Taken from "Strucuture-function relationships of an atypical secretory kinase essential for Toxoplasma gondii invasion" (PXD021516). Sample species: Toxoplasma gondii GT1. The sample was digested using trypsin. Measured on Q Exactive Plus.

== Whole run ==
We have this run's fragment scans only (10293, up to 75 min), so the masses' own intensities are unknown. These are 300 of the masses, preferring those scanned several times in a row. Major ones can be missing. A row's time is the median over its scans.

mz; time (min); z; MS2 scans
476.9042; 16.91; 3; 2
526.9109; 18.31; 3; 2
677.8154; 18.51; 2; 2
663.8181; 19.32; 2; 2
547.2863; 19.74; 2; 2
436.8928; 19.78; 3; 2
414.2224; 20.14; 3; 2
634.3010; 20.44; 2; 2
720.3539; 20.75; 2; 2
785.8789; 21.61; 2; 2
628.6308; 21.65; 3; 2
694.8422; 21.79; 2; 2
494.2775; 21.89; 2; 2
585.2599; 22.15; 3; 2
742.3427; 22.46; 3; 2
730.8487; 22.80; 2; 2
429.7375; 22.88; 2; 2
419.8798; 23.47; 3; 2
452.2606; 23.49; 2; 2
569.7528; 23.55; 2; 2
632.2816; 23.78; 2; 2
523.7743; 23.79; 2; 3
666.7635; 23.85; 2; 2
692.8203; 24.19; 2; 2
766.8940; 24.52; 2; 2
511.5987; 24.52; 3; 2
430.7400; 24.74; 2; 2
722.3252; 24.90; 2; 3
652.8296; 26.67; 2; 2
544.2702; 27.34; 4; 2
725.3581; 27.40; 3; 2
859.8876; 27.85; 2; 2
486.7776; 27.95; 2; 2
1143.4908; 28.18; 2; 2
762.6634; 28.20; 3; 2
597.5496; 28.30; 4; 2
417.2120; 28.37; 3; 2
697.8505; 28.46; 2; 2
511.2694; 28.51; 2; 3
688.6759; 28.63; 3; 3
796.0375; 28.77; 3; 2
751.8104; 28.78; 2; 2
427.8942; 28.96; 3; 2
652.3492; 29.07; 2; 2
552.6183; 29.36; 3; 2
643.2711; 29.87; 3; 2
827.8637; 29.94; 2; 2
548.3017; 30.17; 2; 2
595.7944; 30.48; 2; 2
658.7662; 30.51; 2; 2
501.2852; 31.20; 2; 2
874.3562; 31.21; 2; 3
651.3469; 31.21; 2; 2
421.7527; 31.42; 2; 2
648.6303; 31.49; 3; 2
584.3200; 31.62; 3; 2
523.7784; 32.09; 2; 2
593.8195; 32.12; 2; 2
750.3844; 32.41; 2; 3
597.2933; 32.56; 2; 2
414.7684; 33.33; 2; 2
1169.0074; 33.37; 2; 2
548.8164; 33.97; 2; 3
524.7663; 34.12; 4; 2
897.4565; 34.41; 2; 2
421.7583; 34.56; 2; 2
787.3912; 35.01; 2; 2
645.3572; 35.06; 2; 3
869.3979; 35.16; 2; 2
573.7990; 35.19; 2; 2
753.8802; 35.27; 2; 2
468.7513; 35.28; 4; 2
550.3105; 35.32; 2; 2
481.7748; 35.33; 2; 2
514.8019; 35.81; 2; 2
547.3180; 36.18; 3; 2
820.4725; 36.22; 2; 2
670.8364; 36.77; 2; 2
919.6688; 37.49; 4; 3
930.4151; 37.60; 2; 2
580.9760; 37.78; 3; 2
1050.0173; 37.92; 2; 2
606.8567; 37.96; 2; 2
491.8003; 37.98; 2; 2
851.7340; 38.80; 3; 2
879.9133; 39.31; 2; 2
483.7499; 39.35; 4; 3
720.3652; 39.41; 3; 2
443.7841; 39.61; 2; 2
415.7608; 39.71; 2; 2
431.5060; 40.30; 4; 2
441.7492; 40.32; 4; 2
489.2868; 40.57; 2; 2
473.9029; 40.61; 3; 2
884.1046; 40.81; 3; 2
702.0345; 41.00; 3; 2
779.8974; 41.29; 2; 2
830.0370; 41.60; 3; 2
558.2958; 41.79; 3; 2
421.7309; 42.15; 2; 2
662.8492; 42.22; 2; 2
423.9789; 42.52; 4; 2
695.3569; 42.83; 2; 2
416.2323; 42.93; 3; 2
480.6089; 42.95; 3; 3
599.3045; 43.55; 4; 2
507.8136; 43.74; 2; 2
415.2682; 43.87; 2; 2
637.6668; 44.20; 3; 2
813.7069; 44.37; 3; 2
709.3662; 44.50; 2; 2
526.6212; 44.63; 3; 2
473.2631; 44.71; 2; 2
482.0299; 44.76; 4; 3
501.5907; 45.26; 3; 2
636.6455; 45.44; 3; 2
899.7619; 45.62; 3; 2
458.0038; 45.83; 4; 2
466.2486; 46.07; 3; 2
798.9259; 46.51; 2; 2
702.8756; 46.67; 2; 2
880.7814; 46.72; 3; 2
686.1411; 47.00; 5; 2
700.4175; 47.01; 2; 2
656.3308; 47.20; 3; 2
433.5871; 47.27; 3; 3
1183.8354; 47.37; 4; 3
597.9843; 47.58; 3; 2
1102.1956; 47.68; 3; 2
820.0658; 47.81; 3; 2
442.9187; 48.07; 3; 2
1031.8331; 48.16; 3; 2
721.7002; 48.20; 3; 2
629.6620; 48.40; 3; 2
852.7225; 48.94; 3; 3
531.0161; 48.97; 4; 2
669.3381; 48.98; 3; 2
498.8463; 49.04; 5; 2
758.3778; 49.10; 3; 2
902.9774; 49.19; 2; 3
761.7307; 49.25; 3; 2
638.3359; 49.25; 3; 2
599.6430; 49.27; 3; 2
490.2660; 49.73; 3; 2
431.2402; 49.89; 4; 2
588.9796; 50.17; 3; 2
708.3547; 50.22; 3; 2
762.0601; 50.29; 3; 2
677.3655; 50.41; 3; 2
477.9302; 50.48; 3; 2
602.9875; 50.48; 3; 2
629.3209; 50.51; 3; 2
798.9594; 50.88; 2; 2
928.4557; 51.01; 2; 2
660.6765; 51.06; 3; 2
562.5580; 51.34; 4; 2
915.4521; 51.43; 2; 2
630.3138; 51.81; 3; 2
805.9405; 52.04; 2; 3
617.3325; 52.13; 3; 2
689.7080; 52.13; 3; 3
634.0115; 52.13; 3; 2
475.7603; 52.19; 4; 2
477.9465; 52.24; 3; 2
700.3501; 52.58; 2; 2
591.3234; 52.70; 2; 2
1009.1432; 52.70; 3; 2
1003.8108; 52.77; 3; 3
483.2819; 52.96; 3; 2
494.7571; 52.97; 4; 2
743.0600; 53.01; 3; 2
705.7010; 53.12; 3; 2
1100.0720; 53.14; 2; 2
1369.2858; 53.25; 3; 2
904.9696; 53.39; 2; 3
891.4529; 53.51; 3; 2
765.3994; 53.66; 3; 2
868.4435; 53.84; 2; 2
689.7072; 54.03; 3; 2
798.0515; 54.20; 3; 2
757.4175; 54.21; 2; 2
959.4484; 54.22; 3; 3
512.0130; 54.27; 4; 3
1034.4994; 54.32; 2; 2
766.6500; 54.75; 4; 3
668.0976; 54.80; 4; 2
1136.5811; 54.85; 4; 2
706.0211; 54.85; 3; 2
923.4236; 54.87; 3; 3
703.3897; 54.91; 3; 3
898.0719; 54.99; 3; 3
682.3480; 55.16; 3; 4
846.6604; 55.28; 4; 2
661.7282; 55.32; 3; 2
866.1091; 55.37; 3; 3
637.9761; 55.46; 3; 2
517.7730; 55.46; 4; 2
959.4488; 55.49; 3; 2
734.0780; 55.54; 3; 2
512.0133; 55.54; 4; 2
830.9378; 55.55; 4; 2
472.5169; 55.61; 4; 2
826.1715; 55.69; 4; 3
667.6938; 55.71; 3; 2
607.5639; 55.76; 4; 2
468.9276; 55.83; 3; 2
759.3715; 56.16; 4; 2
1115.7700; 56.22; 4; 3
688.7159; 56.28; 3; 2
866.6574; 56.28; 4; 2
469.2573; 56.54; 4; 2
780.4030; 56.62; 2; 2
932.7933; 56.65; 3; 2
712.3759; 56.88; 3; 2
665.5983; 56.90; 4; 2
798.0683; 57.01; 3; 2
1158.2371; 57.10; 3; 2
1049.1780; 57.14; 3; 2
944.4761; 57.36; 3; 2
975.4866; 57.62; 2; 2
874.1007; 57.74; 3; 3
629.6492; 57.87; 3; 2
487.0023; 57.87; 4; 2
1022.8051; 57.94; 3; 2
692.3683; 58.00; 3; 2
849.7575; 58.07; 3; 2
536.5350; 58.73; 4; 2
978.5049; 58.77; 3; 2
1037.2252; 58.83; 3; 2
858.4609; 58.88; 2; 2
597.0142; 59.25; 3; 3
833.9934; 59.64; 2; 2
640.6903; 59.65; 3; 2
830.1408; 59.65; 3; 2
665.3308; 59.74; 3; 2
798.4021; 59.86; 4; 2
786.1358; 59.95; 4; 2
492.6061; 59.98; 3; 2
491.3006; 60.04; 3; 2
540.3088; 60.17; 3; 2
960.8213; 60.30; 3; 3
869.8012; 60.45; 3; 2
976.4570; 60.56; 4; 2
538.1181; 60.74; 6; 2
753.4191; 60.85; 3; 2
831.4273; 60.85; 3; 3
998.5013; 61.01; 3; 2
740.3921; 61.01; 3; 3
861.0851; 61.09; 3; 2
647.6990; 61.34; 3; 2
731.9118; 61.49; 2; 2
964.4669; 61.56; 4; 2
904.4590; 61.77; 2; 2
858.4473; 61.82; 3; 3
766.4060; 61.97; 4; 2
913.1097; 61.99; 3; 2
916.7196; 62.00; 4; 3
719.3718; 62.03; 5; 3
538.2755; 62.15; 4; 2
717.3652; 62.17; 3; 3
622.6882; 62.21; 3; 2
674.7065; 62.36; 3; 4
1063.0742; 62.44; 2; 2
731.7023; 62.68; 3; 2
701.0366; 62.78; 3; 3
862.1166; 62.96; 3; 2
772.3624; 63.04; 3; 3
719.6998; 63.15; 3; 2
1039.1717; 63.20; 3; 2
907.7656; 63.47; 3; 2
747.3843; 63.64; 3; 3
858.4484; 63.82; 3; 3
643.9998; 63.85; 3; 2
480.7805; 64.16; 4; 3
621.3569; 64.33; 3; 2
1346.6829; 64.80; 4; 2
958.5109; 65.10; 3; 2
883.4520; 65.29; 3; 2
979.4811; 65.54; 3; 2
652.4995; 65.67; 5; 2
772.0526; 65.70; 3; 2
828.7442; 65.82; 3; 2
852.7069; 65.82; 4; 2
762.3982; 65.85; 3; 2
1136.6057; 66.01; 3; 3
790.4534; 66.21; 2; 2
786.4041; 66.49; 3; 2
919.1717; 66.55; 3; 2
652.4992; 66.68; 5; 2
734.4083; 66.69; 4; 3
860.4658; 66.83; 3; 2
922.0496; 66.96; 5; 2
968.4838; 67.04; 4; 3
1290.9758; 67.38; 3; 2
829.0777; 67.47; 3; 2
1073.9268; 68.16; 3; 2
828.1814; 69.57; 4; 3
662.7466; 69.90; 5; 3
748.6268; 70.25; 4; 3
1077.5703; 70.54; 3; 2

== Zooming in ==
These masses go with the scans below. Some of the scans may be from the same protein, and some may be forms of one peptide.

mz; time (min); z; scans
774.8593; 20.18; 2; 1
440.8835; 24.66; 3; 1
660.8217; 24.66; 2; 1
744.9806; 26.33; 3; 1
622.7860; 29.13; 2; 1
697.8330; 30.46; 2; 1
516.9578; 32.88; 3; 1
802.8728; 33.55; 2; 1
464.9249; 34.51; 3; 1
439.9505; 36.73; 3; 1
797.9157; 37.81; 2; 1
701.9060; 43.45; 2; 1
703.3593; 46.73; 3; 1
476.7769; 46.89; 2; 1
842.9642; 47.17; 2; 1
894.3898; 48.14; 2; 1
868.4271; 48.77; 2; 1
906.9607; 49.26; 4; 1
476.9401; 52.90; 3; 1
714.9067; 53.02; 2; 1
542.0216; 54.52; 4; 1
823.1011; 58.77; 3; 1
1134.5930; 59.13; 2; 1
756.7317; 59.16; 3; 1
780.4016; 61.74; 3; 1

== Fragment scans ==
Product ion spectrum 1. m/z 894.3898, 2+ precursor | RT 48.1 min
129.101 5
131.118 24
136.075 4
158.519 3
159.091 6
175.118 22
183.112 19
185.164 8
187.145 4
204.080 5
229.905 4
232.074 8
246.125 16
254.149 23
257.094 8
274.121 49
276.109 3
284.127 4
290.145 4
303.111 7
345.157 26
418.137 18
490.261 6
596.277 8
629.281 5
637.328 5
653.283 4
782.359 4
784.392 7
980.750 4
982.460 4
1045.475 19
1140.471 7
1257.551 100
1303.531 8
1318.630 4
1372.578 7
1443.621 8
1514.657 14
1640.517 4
Putative peptide: LC[Carbamidomethyl]AADPDC[Carbamidomethyl]TFFSLDR (0.99)
From: Thrombospondin type 1 domain-containing protein (TGGT1_209060, S7VS95)
Assigned peaks:
129.101 5 unknown
131.118 24 unknown
136.075 4 unknown
158.519 3 unknown
159.091 6 unknown
175.118 22 y1
183.112 19 unknown
185.164 8 unknown
187.145 4 unknown
204.080 5 int C[Carbamidomethyl]A-CO
229.905 4 unknown
232.074 8 int C[Carbamidomethyl]A
246.125 16 a2
254.149 23 unknown
257.094 8 unknown
274.121 49 b2
276.109 3 unknown
284.127 4 unknown
290.145 4 y2
303.111 7 int C[Carbamidomethyl]AA
345.157 26 b3
418.137 18 int C[Carbamidomethyl]AAD
490.261 6 y4
596.277 8 unknown
629.281 5 y10 2+
637.328 5 y5
653.283 4 unknown
782.359 4 unknown
784.392 7 y6
980.750 4 unknown
982.460 4 unknown
1045.475 19 y8
1140.471 7 unknown
1257.551 100 y10
1303.531 8 unknown
1318.630 4 unknown
1372.578 7 y11
1443.621 8 y12
1514.657 14 y13
1640.517 4 unknown

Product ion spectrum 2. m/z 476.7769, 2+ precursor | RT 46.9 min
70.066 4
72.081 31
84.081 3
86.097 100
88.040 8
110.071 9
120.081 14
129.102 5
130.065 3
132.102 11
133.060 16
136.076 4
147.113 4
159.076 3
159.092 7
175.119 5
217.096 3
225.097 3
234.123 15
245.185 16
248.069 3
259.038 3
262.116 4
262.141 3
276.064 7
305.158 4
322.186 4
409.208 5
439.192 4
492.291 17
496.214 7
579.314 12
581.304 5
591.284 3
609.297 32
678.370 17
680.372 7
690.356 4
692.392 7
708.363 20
Putative peptide: HSDVGLVLL (0.99)
From: Glycylpeptide N-tetradecanoyltransferase (TGGT1_209160, S7UJD9)
Assigned peaks:
70.066 4 unknown
72.081 31 V immonium
84.081 3 unknown
86.097 100 L/I immonium
88.040 8 D immonium
110.071 9 H immonium
120.081 14 unknown
129.102 5 unknown
130.065 3 unknown
132.102 11 y1
133.060 16 unknown
136.076 4 unknown
147.113 4 unknown
159.076 3 unknown
159.092 7 unknown
175.119 5 unknown
217.096 3 unknown
225.097 3 b2
234.123 15 unknown
245.185 16 y2
248.069 3 unknown
259.038 3 unknown
262.116 4 unknown
262.141 3 unknown
276.064 7 unknown
305.158 4 unknown
322.186 4 unknown
409.208 5 unknown
439.192 4 b4
492.291 17 unknown
496.214 7 b5
579.314 12 unknown
581.304 5 a6
591.284 3 b6-H2O
609.297 32 b6
678.370 17 unknown
680.372 7 a7
690.356 4 b7-H2O
692.392 7 unknown
708.363 20 b7

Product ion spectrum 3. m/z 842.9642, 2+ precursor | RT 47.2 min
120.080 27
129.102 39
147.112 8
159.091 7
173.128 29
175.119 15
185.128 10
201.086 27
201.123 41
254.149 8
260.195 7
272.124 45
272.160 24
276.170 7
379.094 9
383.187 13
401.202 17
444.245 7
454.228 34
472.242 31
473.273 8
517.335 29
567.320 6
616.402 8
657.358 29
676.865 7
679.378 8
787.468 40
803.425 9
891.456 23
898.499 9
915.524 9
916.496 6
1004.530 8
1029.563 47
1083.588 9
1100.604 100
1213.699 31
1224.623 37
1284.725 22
Putative peptide: SLAEAIANQGNVGSLLK (0.99)
From: P21-carboxy-terminal region-binding protein (TGGT1_228490, S7UXF2)
Assigned peaks:
120.080 27 unknown
129.102 39 y1-H2O
147.112 8 y1
159.091 7 unknown
173.128 29 a2
175.119 15 unknown
185.128 10 int LA
201.086 27 int AE
201.123 41 b2
254.149 8 b3-H2O
260.195 7 y2
272.124 45 int AEA
272.160 24 b3
276.170 7 unknown
379.094 9 unknown
383.187 13 b4-H2O
401.202 17 b4
444.245 7 a5
454.228 34 b5-H2O
472.242 31 b5
473.273 8 unknown
517.335 29 y5
567.320 6 b6-H2O
616.402 8 y6
657.358 29 unknown
676.865 7 unknown
679.378 8 unknown
787.468 40 y8
803.425 9 unknown
891.456 23 unknown
898.499 9 y9-NH3
915.524 9 y9
916.496 6 unknown
1004.530 8 unknown
1029.563 47 y10
1083.588 9 y11-NH3
1100.604 100 y11
1213.699 31 y12
1224.623 37 unknown
1284.725 22 y13

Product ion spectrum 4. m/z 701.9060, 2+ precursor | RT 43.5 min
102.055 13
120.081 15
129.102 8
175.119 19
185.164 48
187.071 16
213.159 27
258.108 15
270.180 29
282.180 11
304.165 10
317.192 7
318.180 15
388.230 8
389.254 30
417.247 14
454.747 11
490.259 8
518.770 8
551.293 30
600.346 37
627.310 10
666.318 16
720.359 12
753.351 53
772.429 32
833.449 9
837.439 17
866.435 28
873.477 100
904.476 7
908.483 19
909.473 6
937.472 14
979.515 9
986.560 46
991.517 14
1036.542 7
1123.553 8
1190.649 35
Putative peptide: LVGFITATPSQIR (0.99)
From: Glycylpeptide N-tetradecanoyltransferase (TGGT1_209160, S7UJD9)
Assigned peaks:
102.055 13 unknown
120.081 15 F immonium
129.102 8 unknown
175.119 19 y1
185.164 48 a2
187.071 16 unknown
213.159 27 b2
258.108 15 unknown
270.180 29 b3
282.180 11 unknown
304.165 10 int VGF
317.192 7 unknown
318.180 15 int GFI
388.230 8 unknown
389.254 30 a4
417.247 14 b4
454.747 11 unknown
490.259 8 unknown
518.770 8 unknown
551.293 30 unknown
600.346 37 y5
627.310 10 unknown
666.318 16 unknown
720.359 12 unknown
753.351 53 unknown
772.429 32 y7
833.449 9 unknown
837.439 17 unknown
866.435 28 unknown
873.477 100 y8
904.476 7 unknown
908.483 19 unknown
909.473 6 unknown
937.472 14 unknown
979.515 9 unknown
986.560 46 y9
991.517 14 unknown
1036.542 7 unknown
1123.553 8 unknown
1190.649 35 y11
Another precursor seems to contribute: KGEQPSPIAAGEALSDYAAAR, charge 3, m/z 701.36; its peaks: 317.192 -> y3, 388.230 -> y4, 551.293 -> y5, 627.310 -> b6, 666.318 -> y6, 753.351 -> y7, 837.439 -> b8, 866.435 -> y8, 908.483 -> b9, 937.472 -> y9, 979.515 -> b10, 1036.542 -> b11

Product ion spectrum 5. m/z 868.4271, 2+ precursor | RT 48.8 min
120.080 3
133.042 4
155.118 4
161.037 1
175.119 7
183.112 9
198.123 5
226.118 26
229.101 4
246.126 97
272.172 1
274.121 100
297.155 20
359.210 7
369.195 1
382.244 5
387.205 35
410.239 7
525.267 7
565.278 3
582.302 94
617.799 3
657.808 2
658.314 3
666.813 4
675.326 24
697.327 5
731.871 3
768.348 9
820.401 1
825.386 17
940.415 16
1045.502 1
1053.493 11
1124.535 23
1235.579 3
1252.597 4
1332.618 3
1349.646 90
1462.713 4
Putative peptide: C[Carbamidomethyl]LIPQAIDQDPYFR (0.99)
From: Tryptophan--tRNA ligase, cytoplasmic (TGGT1_288360, A0A125YPX8)
Assigned peaks:
120.080 3 F immonium
133.042 4 a1
155.118 4 unknown
161.037 1 unknown
175.119 7 y1
183.112 9 unknown
198.123 5 int PQ-CO
226.118 26 int PQ
229.101 4 unknown
246.126 97 a2
272.172 1 unknown
274.121 100 b2
297.155 20 int PQA
359.210 7 a3
369.195 1 b3-H2O
382.244 5 unknown
387.205 35 b3
410.239 7 int IPQA
525.267 7 int PQAID
565.278 3 y4-NH3
582.302 94 y4
617.799 3 y10-H2O 2+
657.808 2 unknown
658.314 3 unknown
666.813 4 y11-NH3 2+
675.326 24 y11 2+
697.327 5 y5
731.871 3 y12 2+
768.348 9 unknown
820.401 1 unknown
825.386 17 y6
940.415 16 y7
1045.502 1 unknown
1053.493 11 y8
1124.535 23 y9
1235.579 3 unknown
1252.597 4 y10
1332.618 3 y11-NH3
1349.646 90 y11
1462.713 4 unknown

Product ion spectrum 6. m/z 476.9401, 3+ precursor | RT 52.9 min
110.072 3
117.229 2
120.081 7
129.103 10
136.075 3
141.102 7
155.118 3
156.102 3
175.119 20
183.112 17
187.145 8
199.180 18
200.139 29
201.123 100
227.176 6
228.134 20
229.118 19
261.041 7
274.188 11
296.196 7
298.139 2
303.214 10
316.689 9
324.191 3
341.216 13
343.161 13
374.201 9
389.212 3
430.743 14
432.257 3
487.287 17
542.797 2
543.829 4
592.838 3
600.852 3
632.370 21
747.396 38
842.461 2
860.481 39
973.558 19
Putative peptide: DLNLLLDSLEKR (0.99)
From: Tryptophan--tRNA ligase, cytoplasmic (TGGT1_288360, A0A125YPX8)
Assigned peaks:
110.072 3 unknown
117.229 2 unknown
120.081 7 unknown
129.103 10 unknown
136.075 3 unknown
141.102 7 unknown
155.118 3 unknown
156.102 3 unknown
175.119 20 y1
183.112 17 unknown
187.145 8 unknown
199.180 18 int LL-CO
200.139 29 int LN-CO
201.123 100 a2
227.176 6 int LL
228.134 20 int LN
229.118 19 b2
261.041 7 unknown
274.188 11 unknown
296.196 7 unknown
298.139 2 unknown
303.214 10 y2
316.689 9 y5 2+
324.191 3 unknown
341.216 13 int LNL
343.161 13 b3
374.201 9 y6 2+
389.212 3 unknown
430.743 14 y7 2+
432.257 3 y3
487.287 17 y8 2+
542.797 2 unknown
543.829 4 y9 2+
592.838 3 unknown
600.852 3 y10 2+
632.370 21 y5
747.396 38 y6
842.461 2 y7-H2O
860.481 39 y7
973.558 19 y8

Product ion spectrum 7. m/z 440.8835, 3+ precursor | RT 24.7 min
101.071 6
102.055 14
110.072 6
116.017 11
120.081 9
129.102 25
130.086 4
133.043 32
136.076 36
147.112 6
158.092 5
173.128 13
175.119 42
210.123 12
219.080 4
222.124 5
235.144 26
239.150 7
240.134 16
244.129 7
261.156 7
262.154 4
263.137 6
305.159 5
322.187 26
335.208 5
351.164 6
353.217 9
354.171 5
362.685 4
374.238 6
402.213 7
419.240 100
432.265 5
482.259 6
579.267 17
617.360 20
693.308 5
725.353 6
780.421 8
Putative peptide: QKIEENC[Carbamidomethyl]PFR (0.99)
From: Tryptophan--tRNA ligase, cytoplasmic (TGGT1_288360, A0A125YPX8)
Assigned peaks:
101.071 6 a1
102.055 14 E immonium
110.072 6 unknown
116.017 11 unknown
120.081 9 b2-H2O 2+
129.102 25 unknown
130.086 4 unknown
133.043 32 C(cam) immonium
136.076 36 unknown
147.112 6 unknown
158.092 5 y1-NH3
173.128 13 unknown
175.119 42 y1
210.123 12 y3 2+
219.080 4 unknown
222.124 5 unknown
235.144 26 unknown
239.150 7 b2-H2O
240.134 16 b2-NH3
244.129 7 unknown
261.156 7 unknown
262.154 4 unknown
263.137 6 unknown
305.159 5 y2-NH3
322.187 26 y2
335.208 5 unknown
351.164 6 unknown
353.217 9 b3-NH3
354.171 5 unknown
362.685 4 b6-H2O 2+
374.238 6 unknown
402.213 7 y3-NH3
419.240 100 y3
432.265 5 unknown
482.259 6 b4-NH3
579.267 17 y4
617.360 20 unknown
693.308 5 y5
725.353 6 b6-NH3
780.421 8 unknown

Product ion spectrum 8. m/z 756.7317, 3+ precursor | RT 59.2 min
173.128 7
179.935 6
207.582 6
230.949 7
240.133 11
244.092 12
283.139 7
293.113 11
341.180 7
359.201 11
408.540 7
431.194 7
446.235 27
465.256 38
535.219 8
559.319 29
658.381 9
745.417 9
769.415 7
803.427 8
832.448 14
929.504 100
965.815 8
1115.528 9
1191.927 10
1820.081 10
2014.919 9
Putative peptide: GTVTDLISFYELPSSVIGNQK (0.90)
From: Glycylpeptide N-tetradecanoyltransferase (TGGT1_209160, S7UJD9)
Assigned peaks:
173.128 7 unknown
179.935 6 unknown
207.582 6 unknown
230.949 7 unknown
240.133 11 b3-H2O
244.092 12 unknown
283.139 7 unknown
293.113 11 int YE
341.180 7 b4-H2O
359.201 11 unknown
408.540 7 unknown
431.194 7 unknown
446.235 27 y4
465.256 38 y9 2+
535.219 8 unknown
559.319 29 y5
658.381 9 y6
745.417 9 y7
769.415 7 b8-H2O
803.427 8 unknown
832.448 14 y8
929.504 100 y9
965.815 8 unknown
1115.528 9 unknown
1191.927 10 unknown
1820.081 10 unknown
2014.919 9 unknown

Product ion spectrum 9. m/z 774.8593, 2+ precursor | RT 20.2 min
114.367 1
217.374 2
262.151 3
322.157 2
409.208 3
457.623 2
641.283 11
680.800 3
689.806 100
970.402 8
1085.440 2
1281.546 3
Putative peptide: VAPPVDGSSSSSSESR (0.90)
From: Histone acetyltransferase (TGGT1_318330, S7UKF1)
Assigned peaks:
114.367 1 unknown
217.374 2 unknown
262.151 3 y2
322.157 2 unknown
409.208 3 int PPVD
457.623 2 unknown
641.283 11 y13 2+
680.800 3 y14-H2O 2+
689.806 100 y14 2+
970.402 8 y10
1085.440 2 y11
1281.546 3 y13

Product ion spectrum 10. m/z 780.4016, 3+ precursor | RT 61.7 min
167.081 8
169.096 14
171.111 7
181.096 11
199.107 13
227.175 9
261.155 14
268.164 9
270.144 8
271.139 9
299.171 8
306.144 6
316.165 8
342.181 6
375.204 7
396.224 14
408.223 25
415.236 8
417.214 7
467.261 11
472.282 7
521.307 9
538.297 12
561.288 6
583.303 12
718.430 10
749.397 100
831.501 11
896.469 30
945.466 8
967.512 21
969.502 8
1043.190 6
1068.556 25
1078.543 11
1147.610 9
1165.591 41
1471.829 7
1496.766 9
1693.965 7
Putative peptide: SAFPAVQAAPSFPTAFPMIFGGK (0.90)
From: Tryptophan--tRNA ligase, cytoplasmic (TGGT1_288360, A0A125YPX8)
Assigned peaks:
167.081 8 unknown
169.096 14 int PA
171.111 7 int AV
181.096 11 int PT-H2O
199.107 13 int PT
227.175 9 unknown
261.155 14 y3
268.164 9 int PAV
270.144 8 int PTA
271.139 9 int QAA
299.171 8 int AVQ
306.144 6 b3
316.165 8 int AFP
342.181 6 unknown
375.204 7 y7 2+
396.224 14 int PAVQ
408.223 25 y4
415.236 8 int FPAV
417.214 7 int FPTA
467.261 11 int PAVQA
472.282 7 unknown
521.307 9 y5
538.297 12 int PAVQAA
561.288 6 unknown
583.303 12 y11 2+
718.430 10 unknown
749.397 100 y7
831.501 11 unknown
896.469 30 y8
945.466 8 unknown
967.512 21 y9
969.502 8 unknown
1043.190 6 unknown
1068.556 25 y10
1078.543 11 unknown
1147.610 9 y11-H2O
1165.591 41 y11
1471.829 7 unknown
1496.766 9 y14
1693.965 7 unknown

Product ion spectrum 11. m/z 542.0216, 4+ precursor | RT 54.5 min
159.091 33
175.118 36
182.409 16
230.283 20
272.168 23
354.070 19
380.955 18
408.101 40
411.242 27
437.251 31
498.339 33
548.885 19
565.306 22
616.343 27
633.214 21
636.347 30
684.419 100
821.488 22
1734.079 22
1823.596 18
Putative peptide: LHC[Carbamidomethyl]EFTQEEVAHWLLPR (0.90)
From: Glycylpeptide N-tetradecanoyltransferase (TGGT1_209160, S7UJD9)
Assigned peaks:
159.091 33 W immonium
175.118 36 y1
182.409 16 unknown
230.283 20 unknown
272.168 23 y2
354.070 19 unknown
380.955 18 unknown
408.101 40 unknown
411.242 27 y6 2+
437.251 31 unknown
498.339 33 y4
548.885 19 unknown
565.306 22 unknown
616.343 27 y10-H2O 2+
633.214 21 unknown
636.347 30 unknown
684.419 100 y5
821.488 22 y6
1734.079 22 unknown
1823.596 18 unknown

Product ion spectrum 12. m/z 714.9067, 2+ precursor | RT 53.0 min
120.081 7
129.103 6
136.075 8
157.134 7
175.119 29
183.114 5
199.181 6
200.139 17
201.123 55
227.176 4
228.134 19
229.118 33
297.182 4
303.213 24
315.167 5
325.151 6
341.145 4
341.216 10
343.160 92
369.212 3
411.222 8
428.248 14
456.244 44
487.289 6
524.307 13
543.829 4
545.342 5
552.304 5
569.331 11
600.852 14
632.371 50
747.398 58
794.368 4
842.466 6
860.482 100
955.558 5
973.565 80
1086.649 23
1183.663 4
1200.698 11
Same neutral mass as scan 6, at another charge and at about the same time. The peaks in common include scan 6's y2, y5, y6, y7, y8, y8 2+, y9 2+ and y10 2+.
Putative peptide: DLNLLLDSLEKR (0.99)
From: Tryptophan--tRNA ligase, cytoplasmic (TGGT1_288360, A0A125YPX8)
Assigned peaks:
120.081 7 unknown
129.103 6 unknown
136.075 8 unknown
157.134 7 unknown
175.119 29 y1
183.114 5 unknown
199.181 6 int LL-CO
200.139 17 int LN-CO
201.123 55 a2
227.176 4 int LL
228.134 19 int LN
229.118 33 b2
297.182 4 unknown
303.213 24 y2
315.167 5 a3
325.151 6 b3-H2O
341.145 4 unknown
341.216 10 int LNL
343.160 92 b3
369.212 3 unknown
411.222 8 unknown
428.248 14 a4
456.244 44 b4
487.289 6 y8 2+
524.307 13 unknown
543.829 4 y9 2+
545.342 5 y4
552.304 5 b5-NH3
569.331 11 b5
600.852 14 y10 2+
632.371 50 y5
747.398 58 y6
794.368 4 unknown
842.466 6 y7-H2O
860.482 100 y7
955.558 5 y8-H2O
973.565 80 y8
1086.649 23 y9
1183.663 4 y10-NH3
1200.698 11 y10

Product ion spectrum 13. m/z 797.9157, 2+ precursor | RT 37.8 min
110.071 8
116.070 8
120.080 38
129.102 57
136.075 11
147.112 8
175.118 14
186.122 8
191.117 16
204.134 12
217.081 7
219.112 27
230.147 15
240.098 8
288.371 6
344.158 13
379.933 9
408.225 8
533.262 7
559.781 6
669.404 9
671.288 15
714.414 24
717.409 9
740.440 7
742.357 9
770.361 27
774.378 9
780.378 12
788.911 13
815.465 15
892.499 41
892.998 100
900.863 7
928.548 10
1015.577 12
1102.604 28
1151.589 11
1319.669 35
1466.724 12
Putative peptide: KFGC[Carbamidomethyl]SSITPELISR (0.99)
From: Tryptophan--tRNA ligase, cytoplasmic (TGGT1_288360, A0A125YPX8)
Assigned peaks:
110.071 8 unknown
116.070 8 unknown
120.080 38 F immonium
129.102 57 unknown
136.075 11 unknown
147.112 8 unknown
175.118 14 y1
186.122 8 unknown
191.117 16 unknown
204.134 12 unknown
217.081 7 unknown
219.112 27 unknown
230.147 15 unknown
240.098 8 unknown
288.371 6 unknown
344.158 13 unknown
379.933 9 unknown
408.225 8 unknown
533.262 7 unknown
559.781 6 unknown
669.404 9 unknown
671.288 15 unknown
714.414 24 y6
717.409 9 unknown
740.440 7 unknown
742.357 9 unknown
770.361 27 unknown
774.378 9 unknown
780.378 12 b7
788.911 13 parent-H2O 2+
815.465 15 y7
892.499 41 unknown
892.998 100 unknown
900.863 7 unknown
928.548 10 y8
1015.577 12 y9
1102.604 28 y10
1151.589 11 unknown
1319.669 35 y12
1466.724 12 y13

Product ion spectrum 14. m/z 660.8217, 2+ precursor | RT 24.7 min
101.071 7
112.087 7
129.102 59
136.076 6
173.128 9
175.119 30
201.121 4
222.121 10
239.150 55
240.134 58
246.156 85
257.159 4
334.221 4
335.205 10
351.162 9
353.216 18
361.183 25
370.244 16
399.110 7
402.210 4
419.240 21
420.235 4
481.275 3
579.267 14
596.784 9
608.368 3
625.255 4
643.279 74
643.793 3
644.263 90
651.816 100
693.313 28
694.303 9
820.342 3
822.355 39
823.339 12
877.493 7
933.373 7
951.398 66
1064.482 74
The same neutral mass as scan 7, in a different charge state and at about the same time. The peaks in common include that scan's y1, y3, y4 and y5.
Putative peptide: QKIEENC[Carbamidomethyl]PFR (0.99)
From: Tryptophan--tRNA ligase, cytoplasmic (TGGT1_288360, A0A125YPX8)
Assigned peaks:
101.071 7 a1
112.087 7 R-NH3 immonium
129.102 59 unknown
136.076 6 unknown
173.128 9 unknown
175.119 30 y1
201.121 4 unknown
222.121 10 unknown
239.150 55 b2-H2O
240.134 58 b2-NH3
246.156 85 unknown
257.159 4 b2
334.221 4 unknown
335.205 10 unknown
351.162 9 unknown
353.216 18 b3-NH3
361.183 25 unknown
370.244 16 b3
399.110 7 unknown
402.210 4 y3-NH3
419.240 21 y3
420.235 4 unknown
481.275 3 b4-H2O
579.267 14 y4
596.784 9 unknown
608.368 3 unknown
625.255 4 unknown
643.279 74 unknown
643.793 3 unknown
644.263 90 unknown
651.816 100 parent-H2O 2+
693.313 28 y5
694.303 9 unknown
820.342 3 unknown
822.355 39 y6
823.339 12 unknown
877.493 7 unknown
933.373 7 unknown
951.398 66 y7
1064.482 74 y8

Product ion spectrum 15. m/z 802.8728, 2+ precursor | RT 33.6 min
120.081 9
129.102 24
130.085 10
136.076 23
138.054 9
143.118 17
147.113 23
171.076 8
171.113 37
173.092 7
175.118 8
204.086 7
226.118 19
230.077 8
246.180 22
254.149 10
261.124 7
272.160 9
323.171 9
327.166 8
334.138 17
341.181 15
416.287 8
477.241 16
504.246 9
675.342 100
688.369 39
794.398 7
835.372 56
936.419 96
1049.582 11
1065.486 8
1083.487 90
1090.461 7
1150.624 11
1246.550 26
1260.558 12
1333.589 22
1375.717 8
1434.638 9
Putative peptide: VATSYFTC[Carbamidomethyl]PTGSSAR (0.99)
From: P21-carboxy-terminal region-binding protein (TGGT1_228490, S7UXF2)
Assigned peaks:
120.081 9 F immonium
129.102 24 unknown
130.085 10 unknown
136.076 23 Y immonium
138.054 9 unknown
143.118 17 a2
147.113 23 unknown
171.076 8 unknown
171.113 37 b2
173.092 7 int AT
175.118 8 y1
204.086 7 unknown
226.118 19 unknown
230.077 8 unknown
246.180 22 unknown
254.149 10 b3-H2O
261.124 7 unknown
272.160 9 b3
323.171 9 unknown
327.166 8 unknown
334.138 17 unknown
341.181 15 b4-H2O
416.287 8 unknown
477.241 16 y5
504.246 9 b5-H2O
675.342 100 y7
688.369 39 unknown
794.398 7 unknown
835.372 56 y8
936.419 96 y9
1049.582 11 unknown
1065.486 8 y10-H2O
1083.487 90 y10
1090.461 7 unknown
1150.624 11 unknown
1246.550 26 y11
1260.558 12 unknown
1333.589 22 y12
1375.717 8 unknown
1434.638 9 y13

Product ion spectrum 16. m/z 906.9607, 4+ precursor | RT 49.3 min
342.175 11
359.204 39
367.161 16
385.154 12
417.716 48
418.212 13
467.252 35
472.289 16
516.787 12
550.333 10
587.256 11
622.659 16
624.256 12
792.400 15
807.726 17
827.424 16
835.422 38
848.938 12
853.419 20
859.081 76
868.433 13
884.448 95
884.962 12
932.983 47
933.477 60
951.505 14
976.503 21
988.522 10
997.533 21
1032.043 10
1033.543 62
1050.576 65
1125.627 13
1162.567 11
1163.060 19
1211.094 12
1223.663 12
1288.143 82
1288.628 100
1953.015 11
Putative peptide: QLC[Carbamidomethyl]LSLHVVPGPDEQSPALAEEEKLGPEEIPSR (0.90)
From: Tryptophan--tRNA ligase, cytoplasmic (TGGT1_288360, A0A125YPX8)
Assigned peaks:
342.175 11 y3-NH3
359.204 39 y3
367.161 16 int PGPD
385.154 12 b3-NH3
417.716 48 b7-H2O 2+
418.212 13 b7-NH3 2+
467.252 35 b8-H2O 2+
472.289 16 y4
516.787 12 b9-H2O 2+
550.333 10 unknown
587.256 11 unknown
622.659 16 unknown
624.256 12 unknown
792.400 15 y14 2+
807.726 17 y22 3+
827.424 16 y7
835.422 38 b7-NH3
848.938 12 y15 2+
853.419 20 unknown
859.081 76 y24 3+
868.433 13 unknown
884.448 95 y8
884.962 12 unknown
932.983 47 y17 2+
933.477 60 b26 3+
951.505 14 b8
976.503 21 y18 2+
988.522 10 unknown
997.533 21 y9
1032.043 10 unknown
1033.543 62 b9-NH3
1050.576 65 b9
1125.627 13 y10
1162.567 11 y21 2+
1163.060 19 y21 2+ iso1
1211.094 12 y22 2+
1223.663 12 unknown
1288.143 82 y24 2+
1288.628 100 unknown
1953.015 11 unknown

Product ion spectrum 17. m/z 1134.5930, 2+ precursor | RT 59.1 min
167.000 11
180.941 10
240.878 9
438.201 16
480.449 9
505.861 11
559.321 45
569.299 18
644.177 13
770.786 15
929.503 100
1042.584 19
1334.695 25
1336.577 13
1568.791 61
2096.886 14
Putative peptide: GTVTDLISFYELPSSVIGNQK (0.90)
From: Glycylpeptide N-tetradecanoyltransferase (TGGT1_209160, S7UJD9)
Assigned peaks:
167.000 11 unknown
180.941 10 unknown
240.878 9 unknown
438.201 16 unknown
480.449 9 unknown
505.861 11 unknown
559.321 45 y5
569.299 18 b6-H2O
644.177 13 unknown
770.786 15 unknown
929.503 100 y9
1042.584 19 y10
1334.695 25 y12
1336.577 13 unknown
1568.791 61 y14
2096.886 14 unknown

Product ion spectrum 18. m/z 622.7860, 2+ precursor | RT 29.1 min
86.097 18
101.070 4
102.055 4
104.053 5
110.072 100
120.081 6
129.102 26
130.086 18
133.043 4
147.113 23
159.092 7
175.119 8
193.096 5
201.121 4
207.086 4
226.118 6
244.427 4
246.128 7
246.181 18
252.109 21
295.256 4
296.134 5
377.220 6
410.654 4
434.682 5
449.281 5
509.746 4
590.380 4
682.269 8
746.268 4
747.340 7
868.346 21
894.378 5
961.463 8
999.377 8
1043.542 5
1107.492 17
Putative peptide: HNVNC[Carbamidomethyl]GWMVK (0.99)
From: P21-carboxy-terminal region-binding protein (TGGT1_228490, S7UXF2)
Assigned peaks:
86.097 18 unknown
101.070 4 unknown
102.055 4 unknown
104.053 5 M immonium
110.072 100 H immonium
120.081 6 unknown
129.102 26 y1-H2O
130.086 18 y1-NH3
133.043 4 C(cam) immonium
147.113 23 y1
159.092 7 W immonium
175.119 8 unknown
193.096 5 unknown
201.121 4 unknown
207.086 4 unknown
226.118 6 unknown
244.427 4 unknown
246.128 7 unknown
246.181 18 y2
252.109 21 b2
295.256 4 unknown
296.134 5 unknown
377.220 6 y3
410.654 4 unknown
434.682 5 b7 2+
449.281 5 unknown
509.746 4 unknown
590.380 4 unknown
682.269 8 b6
746.268 4 unknown
747.340 7 unknown
868.346 21 b7
894.378 5 unknown
961.463 8 unknown
999.377 8 b8
1043.542 5 unknown
1107.492 17 y9

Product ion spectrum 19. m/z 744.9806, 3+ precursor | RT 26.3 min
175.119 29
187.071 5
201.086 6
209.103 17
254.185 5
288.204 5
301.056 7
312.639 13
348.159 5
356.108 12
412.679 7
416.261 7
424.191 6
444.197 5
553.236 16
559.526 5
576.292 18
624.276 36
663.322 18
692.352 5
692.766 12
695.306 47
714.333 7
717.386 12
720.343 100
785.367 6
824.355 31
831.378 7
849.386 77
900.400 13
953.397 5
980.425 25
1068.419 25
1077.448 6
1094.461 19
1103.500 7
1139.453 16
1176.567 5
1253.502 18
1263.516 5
Putative peptide: HASQEAAEEDANMEGSC[Carbamidomethyl]QIR (0.99)
From: P21-carboxy-terminal region-binding protein (TGGT1_228490, S7UXF2)
Assigned peaks:
175.119 29 y1
187.071 5 int DA
201.086 6 int EA
209.103 17 b2
254.185 5 unknown
288.204 5 y2
301.056 7 unknown
312.639 13 b6 2+
348.159 5 b7 2+
356.108 12 unknown
412.679 7 b8 2+
416.261 7 y3
424.191 6 b4
444.197 5 unknown
553.236 16 b5
559.526 5 unknown
576.292 18 y4
624.276 36 b6
663.322 18 y5
692.352 5 unknown
692.766 12 b13 2+
695.306 47 b7
714.333 7 unknown
717.386 12 unknown
720.343 100 y6
785.367 6 unknown
824.355 31 b8
831.378 7 y7-H2O
849.386 77 y7
900.400 13 unknown
953.397 5 b9
980.425 25 y8
1068.419 25 b10
1077.448 6 y9-NH3
1094.461 19 y9
1103.500 7 unknown
1139.453 16 b11
1176.567 5 unknown
1253.502 18 b12
1263.516 5 y11-NH3

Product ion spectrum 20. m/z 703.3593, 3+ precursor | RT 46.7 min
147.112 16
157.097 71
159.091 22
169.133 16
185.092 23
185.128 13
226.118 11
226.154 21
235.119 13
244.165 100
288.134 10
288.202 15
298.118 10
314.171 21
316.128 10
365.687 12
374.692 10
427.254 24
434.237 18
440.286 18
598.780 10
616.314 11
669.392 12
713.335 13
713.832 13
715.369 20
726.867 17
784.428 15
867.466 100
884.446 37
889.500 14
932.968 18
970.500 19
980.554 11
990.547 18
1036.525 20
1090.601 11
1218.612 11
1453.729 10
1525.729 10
Putative peptide: GVSPPFAPHTFWDTQPVPK (0.99)
From: Glycylpeptide N-tetradecanoyltransferase (TGGT1_209160, S7UJD9)
Assigned peaks:
147.112 16 y1
157.097 71 b2
159.091 22 W immonium
169.133 16 unknown
185.092 23 int SP
185.128 13 unknown
226.118 11 b3-H2O
226.154 21 y2-H2O
235.119 13 int PH
244.165 100 y2
288.134 10 unknown
288.202 15 unknown
298.118 10 unknown
314.171 21 unknown
316.128 10 unknown
365.687 12 unknown
374.692 10 unknown
427.254 24 unknown
434.237 18 unknown
440.286 18 y4
598.780 10 unknown
616.314 11 unknown
669.392 12 y6
713.335 13 unknown
713.832 13 unknown
715.369 20 unknown
726.867 17 y12 2+
784.428 15 unknown
867.466 100 unknown
884.446 37 y15 2+
889.500 14 unknown
932.968 18 unknown
970.500 19 y8
980.554 11 unknown
990.547 18 unknown
1036.525 20 unknown
1090.601 11 unknown
1218.612 11 y10
1453.729 10 unknown
1525.729 10 unknown

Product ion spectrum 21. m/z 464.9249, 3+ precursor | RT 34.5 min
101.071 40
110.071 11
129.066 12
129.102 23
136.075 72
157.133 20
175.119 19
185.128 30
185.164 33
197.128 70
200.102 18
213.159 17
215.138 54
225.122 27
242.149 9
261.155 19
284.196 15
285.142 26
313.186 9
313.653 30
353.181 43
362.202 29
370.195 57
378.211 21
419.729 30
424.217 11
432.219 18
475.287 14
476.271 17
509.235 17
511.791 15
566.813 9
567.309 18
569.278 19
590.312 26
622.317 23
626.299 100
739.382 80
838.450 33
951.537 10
Putative peptide: ELQALVLGHQER (0.99)
From: Tryptophan--tRNA ligase, cytoplasmic (TGGT1_288360, A0A125YPX8)
Assigned peaks:
101.071 40 Q immonium
110.071 11 H immonium
129.066 12 unknown
129.102 23 unknown
136.075 72 unknown
157.133 20 int AL-CO
175.119 19 y1
185.128 30 int AL
185.164 33 int LV-CO
197.128 70 unknown
200.102 18 int QA
213.159 17 int LV
215.138 54 a2
225.122 27 b2-H2O
242.149 9 int LQ
261.155 19 unknown
284.196 15 int ALV
285.142 26 y4 2+
313.186 9 int LQA
313.653 30 y5 2+
353.181 43 b3-H2O
362.202 29 unknown
370.195 57 y6 2+
378.211 21 unknown
419.729 30 y7 2+
424.217 11 b4-H2O
432.219 18 y3
475.287 14 unknown
476.271 17 y8 2+
509.235 17 unknown
511.791 15 y9 2+
566.813 9 y10-H2O 2+
567.309 18 y10-NH3 2+
569.278 19 y4
590.312 26 unknown
622.317 23 unknown
626.299 100 y5
739.382 80 y6
838.450 33 y7
951.537 10 y8
Another precursor seems to contribute: EGKPDLYDLTGGK, charge 3, m/z 464.91; its peaks: 261.155 -> y3, 362.202 -> y4, 475.287 -> y5, 590.312 -> y6

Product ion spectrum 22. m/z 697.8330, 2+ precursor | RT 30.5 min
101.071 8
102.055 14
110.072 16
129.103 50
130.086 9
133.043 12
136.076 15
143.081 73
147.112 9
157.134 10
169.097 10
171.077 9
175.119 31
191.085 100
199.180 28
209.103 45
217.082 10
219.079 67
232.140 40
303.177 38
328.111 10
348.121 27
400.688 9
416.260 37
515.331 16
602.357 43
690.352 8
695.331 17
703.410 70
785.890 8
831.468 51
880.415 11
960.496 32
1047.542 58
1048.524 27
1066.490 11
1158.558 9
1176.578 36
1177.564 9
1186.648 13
Putative peptide: SMESEQTSVLAGR (0.99)
From: Transcription elongation factor A TFIIS (TGGT1_293670, A0A125YM37)
Assigned peaks:
101.071 8 Q immonium
102.055 14 E immonium
110.072 16 unknown
129.103 50 unknown
130.086 9 unknown
133.043 12 unknown
136.076 15 unknown
143.081 73 unknown
147.112 9 unknown
157.134 10 unknown
169.097 10 unknown
171.077 9 unknown
175.119 31 y1
191.085 100 a2
199.180 28 unknown
209.103 45 unknown
217.082 10 int ES
219.079 67 b2
232.140 40 y2
303.177 38 y3
328.111 10 unknown
348.121 27 b3
400.688 9 unknown
416.260 37 y4
515.331 16 y5
602.357 43 y6
690.352 8 unknown
695.331 17 unknown
703.410 70 y7
785.890 8 unknown
831.468 51 y8
880.415 11 unknown
960.496 32 y9
1047.542 58 y10
1048.524 27 unknown
1066.490 11 unknown
1158.558 9 y11-H2O
1176.578 36 y11
1177.564 9 unknown
1186.648 13 unknown

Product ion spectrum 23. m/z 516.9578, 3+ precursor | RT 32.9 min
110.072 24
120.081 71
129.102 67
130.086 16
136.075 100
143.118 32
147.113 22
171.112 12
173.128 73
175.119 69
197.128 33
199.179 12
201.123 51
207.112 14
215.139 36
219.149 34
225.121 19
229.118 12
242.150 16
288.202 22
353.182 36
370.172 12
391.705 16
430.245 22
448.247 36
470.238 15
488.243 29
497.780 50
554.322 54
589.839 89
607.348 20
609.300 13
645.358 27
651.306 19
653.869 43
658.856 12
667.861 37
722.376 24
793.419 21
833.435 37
Compared with scan 21, the neutral mass is about 156.10 Da heavier. The peaks in common include that scan's y1. Shifted by that mass, divided by the ion's charge: scan 21's y5 2+ to 391.705 (y6 2+ here), y6 2+ to 448.247 (y7 2+ here), y7 2+ to 497.780 (y8 2+ here), y8 2+ to 554.322 (y9 2+ here), y9 2+ to 589.839 (y10 2+ here).
Putative peptide: ELQALVLGHQERR (0.99)
From: Tryptophan--tRNA ligase, cytoplasmic (TGGT1_288360, A0A125YPX8)
Assigned peaks:
110.072 24 H immonium
120.081 71 unknown
129.102 67 unknown
130.086 16 unknown
136.075 100 unknown
143.118 32 unknown
147.113 22 unknown
171.112 12 unknown
173.128 73 unknown
175.119 69 y1
197.128 33 unknown
199.179 12 unknown
201.123 51 unknown
207.112 14 unknown
215.139 36 a2
219.149 34 unknown
225.121 19 b2-H2O
229.118 12 unknown
242.150 16 unknown
288.202 22 unknown
353.182 36 b3-H2O
370.172 12 unknown
391.705 16 y6 2+
430.245 22 unknown
448.247 36 y7 2+
470.238 15 unknown
488.243 29 unknown
497.780 50 y8 2+
554.322 54 y9 2+
589.839 89 y10 2+
607.348 20 unknown
609.300 13 unknown
645.358 27 y11-NH3 2+
651.306 19 unknown
653.869 43 y11 2+
658.856 12 unknown
667.861 37 unknown
722.376 24 unknown
793.419 21 unknown
833.435 37 unknown

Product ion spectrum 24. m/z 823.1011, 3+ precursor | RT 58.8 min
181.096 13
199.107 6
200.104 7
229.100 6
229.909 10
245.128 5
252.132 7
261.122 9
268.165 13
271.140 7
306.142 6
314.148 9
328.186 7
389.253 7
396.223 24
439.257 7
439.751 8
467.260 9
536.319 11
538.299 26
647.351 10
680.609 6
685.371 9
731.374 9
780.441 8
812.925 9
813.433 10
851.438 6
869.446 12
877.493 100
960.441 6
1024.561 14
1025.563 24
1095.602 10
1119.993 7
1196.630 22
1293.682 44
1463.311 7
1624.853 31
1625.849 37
Compared with scan 10, the neutral mass is about 128.10 Da heavier. Recurring here: that scan's b3. Moved by the same mass, divided by the ion's charge: that scan's y3 to 389.253 (y4 here), y4 to 536.319 (y5 here), y7 to 877.493 (y8 here), y7 2+ to 439.257 (y8 2+ here), y8 to 1024.561 (y9 here).
Putative peptide: SAFPAVQAAPSFPTAFPMIFGGKK (0.90)
From: Tryptophan--tRNA ligase, cytoplasmic (TGGT1_288360, A0A125YPX8)
Assigned peaks:
181.096 13 int PT-H2O
199.107 6 int PT
200.104 7 int QA
229.100 6 int PM
229.909 10 unknown
245.128 5 int FP
252.132 7 unknown
261.122 9 unknown
268.165 13 int PAV
271.140 7 int QAA
306.142 6 b3
314.148 9 unknown
328.186 7 unknown
389.253 7 y4
396.223 24 int PAVQ
439.257 7 y8 2+
439.751 8 unknown
467.260 9 int PAVQA
536.319 11 y5
538.299 26 int PAVQAA
647.351 10 y12 2+
680.609 6 unknown
685.371 9 unknown
731.374 9 unknown
780.441 8 y7
812.925 9 y15 2+
813.433 10 y15 2+ iso1
851.438 6 unknown
869.446 12 unknown
877.493 100 y8
960.441 6 unknown
1024.561 14 y9
1025.563 24 unknown
1095.602 10 y10
1119.993 7 unknown
1196.630 22 y11
1293.682 44 y12
1463.311 7 unknown
1624.853 31 y15
1625.849 37 y15 iso1

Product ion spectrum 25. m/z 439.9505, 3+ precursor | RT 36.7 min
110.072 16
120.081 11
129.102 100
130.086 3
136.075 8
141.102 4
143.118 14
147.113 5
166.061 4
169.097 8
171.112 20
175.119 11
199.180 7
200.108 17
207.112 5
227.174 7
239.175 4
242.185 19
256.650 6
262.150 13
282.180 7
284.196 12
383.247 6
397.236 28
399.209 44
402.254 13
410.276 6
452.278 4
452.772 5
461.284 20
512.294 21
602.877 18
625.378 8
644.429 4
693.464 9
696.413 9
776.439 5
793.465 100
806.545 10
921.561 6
Putative peptide: LGLLKPALIHSR (0.99)
From: Tryptophan--tRNA ligase, cytoplasmic (TGGT1_288360, A0A125YPX8)
Assigned peaks:
110.072 16 H immonium
120.081 11 unknown
129.102 100 unknown
130.086 3 unknown
136.075 8 unknown
141.102 4 int PA-CO
143.118 14 a2
147.113 5 unknown
166.061 4 unknown
169.097 8 int PA
171.112 20 b2
175.119 11 y1
199.180 7 int LL-CO
200.108 17 y3 2+
207.112 5 unknown
227.174 7 int LL
239.175 4 unknown
242.185 19 int LK
256.650 6 y4 2+
262.150 13 y2
282.180 7 int PAL
284.196 12 b3
383.247 6 y10 3+
397.236 28 y7 2+
399.209 44 y3
402.254 13 y11 3+
410.276 6 int LKPA
452.278 4 y8-H2O 2+
452.772 5 y8-NH3 2+
461.284 20 y8 2+
512.294 21 y4
602.877 18 y11 2+
625.378 8 y5
644.429 4 unknown
693.464 9 b7
696.413 9 y6
776.439 5 y7-NH3
793.465 100 y7
806.545 10 b8
921.561 6 y8

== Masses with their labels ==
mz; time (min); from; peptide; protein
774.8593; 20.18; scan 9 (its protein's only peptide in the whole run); VAPPVDGSSSSSSESR; Histone acetyltransferase (S7UKF1) (rests on one peptide)
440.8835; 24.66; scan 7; QKIEENC[Carbamidomethyl]PFR; Tryptophan--tRNA ligase, cytoplasmic (A0A125YPX8)
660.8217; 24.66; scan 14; QKIEENC[Carbamidomethyl]PFR; Tryptophan--tRNA ligase, cytoplasmic (A0A125YPX8)
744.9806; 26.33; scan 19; HASQEAAEEDANMEGSC[Carbamidomethyl]QIR; P21-carboxy-terminal region-binding protein (S7UXF2)
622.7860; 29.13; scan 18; HNVNC[Carbamidomethyl]GWMVK; P21-carboxy-terminal region-binding protein (S7UXF2)
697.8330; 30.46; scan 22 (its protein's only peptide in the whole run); SMESEQTSVLAGR; Transcription elongation factor A TFIIS (A0A125YM37) (rests on one peptide)
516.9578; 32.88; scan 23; ELQALVLGHQERR; Tryptophan--tRNA ligase, cytoplasmic (A0A125YPX8)
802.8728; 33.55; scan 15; VATSYFTC[Carbamidomethyl]PTGSSAR; P21-carboxy-terminal region-binding protein (S7UXF2)
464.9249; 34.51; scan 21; ELQALVLGHQER; Tryptophan--tRNA ligase, cytoplasmic (A0A125YPX8)
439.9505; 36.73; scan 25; LGLLKPALIHSR; Tryptophan--tRNA ligase, cytoplasmic (A0A125YPX8)
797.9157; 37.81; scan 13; KFGC[Carbamidomethyl]SSITPELISR; Tryptophan--tRNA ligase, cytoplasmic (A0A125YPX8)
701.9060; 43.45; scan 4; LVGFITATPSQIR; Glycylpeptide N-tetradecanoyltransferase (S7UJD9)
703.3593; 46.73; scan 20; GVSPPFAPHTFWDTQPVPK; Glycylpeptide N-tetradecanoyltransferase (S7UJD9)
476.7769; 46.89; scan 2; HSDVGLVLL; Glycylpeptide N-tetradecanoyltransferase (S7UJD9)
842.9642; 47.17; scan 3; SLAEAIANQGNVGSLLK; P21-carboxy-terminal region-binding protein (S7UXF2)
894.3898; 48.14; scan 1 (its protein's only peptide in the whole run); LC[Carbamidomethyl]AADPDC[Carbamidomethyl]TFFSLDR; Thrombospondin type 1 domain-containing protein (S7VS95) (rests on one peptide)
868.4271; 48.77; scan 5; C[Carbamidomethyl]LIPQAIDQDPYFR; Tryptophan--tRNA ligase, cytoplasmic (A0A125YPX8)
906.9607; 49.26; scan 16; QLC[Carbamidomethyl]LSLHVVPGPDEQSPALAEEEKLGPEEIPSR; Tryptophan--tRNA ligase, cytoplasmic (A0A125YPX8)
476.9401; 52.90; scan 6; DLNLLLDSLEKR; Tryptophan--tRNA ligase, cytoplasmic (A0A125YPX8)
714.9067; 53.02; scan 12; DLNLLLDSLEKR; Tryptophan--tRNA ligase, cytoplasmic (A0A125YPX8)
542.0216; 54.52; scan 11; LHC[Carbamidomethyl]EFTQEEVAHWLLPR; Glycylpeptide N-tetradecanoyltransferase (S7UJD9)
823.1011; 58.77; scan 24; SAFPAVQAAPSFPTAFPMIFGGKK; Tryptophan--tRNA ligase, cytoplasmic (A0A125YPX8)
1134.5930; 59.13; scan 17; GTVTDLISFYELPSSVIGNQK; Glycylpeptide N-tetradecanoyltransferase (S7UJD9)
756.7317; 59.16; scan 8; GTVTDLISFYELPSSVIGNQK; Glycylpeptide N-tetradecanoyltransferase (S7UJD9)
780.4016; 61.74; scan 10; SAFPAVQAAPSFPTAFPMIFGGK; Tryptophan--tRNA ligase, cytoplasmic (A0A125YPX8)

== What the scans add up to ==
- Scans 2, 4, 8, 11, 17 and 20: 5 peptides of Glycylpeptide N-tetradecanoyltransferase (TGGT1_209160, S7UJD9). These scans cover residues 74-92, 189-201, 329-345, 359-379 and 455-463 of its 463 residues.
- Scans 3, 15, 18 and 19: 4 peptides of P21-carboxy-terminal region-binding protein (TGGT1_228490, S7UXF2). These scans cover residues 119-135, 213-222, 310-324 and 342-361 of its 394 residues.
- Scans 5, 6, 7, 10, 12, 13, 14, 16, 21, 23, 24 and 25: 10 peptides of Tryptophan--tRNA ligase, cytoplasmic (TGGT1_288360, A0A125YPX8). These scans cover residues 150-159, 229-261, 304-317, 340-351, 494-517, 521-534, 543-554 and 653-665 of its 689 residues.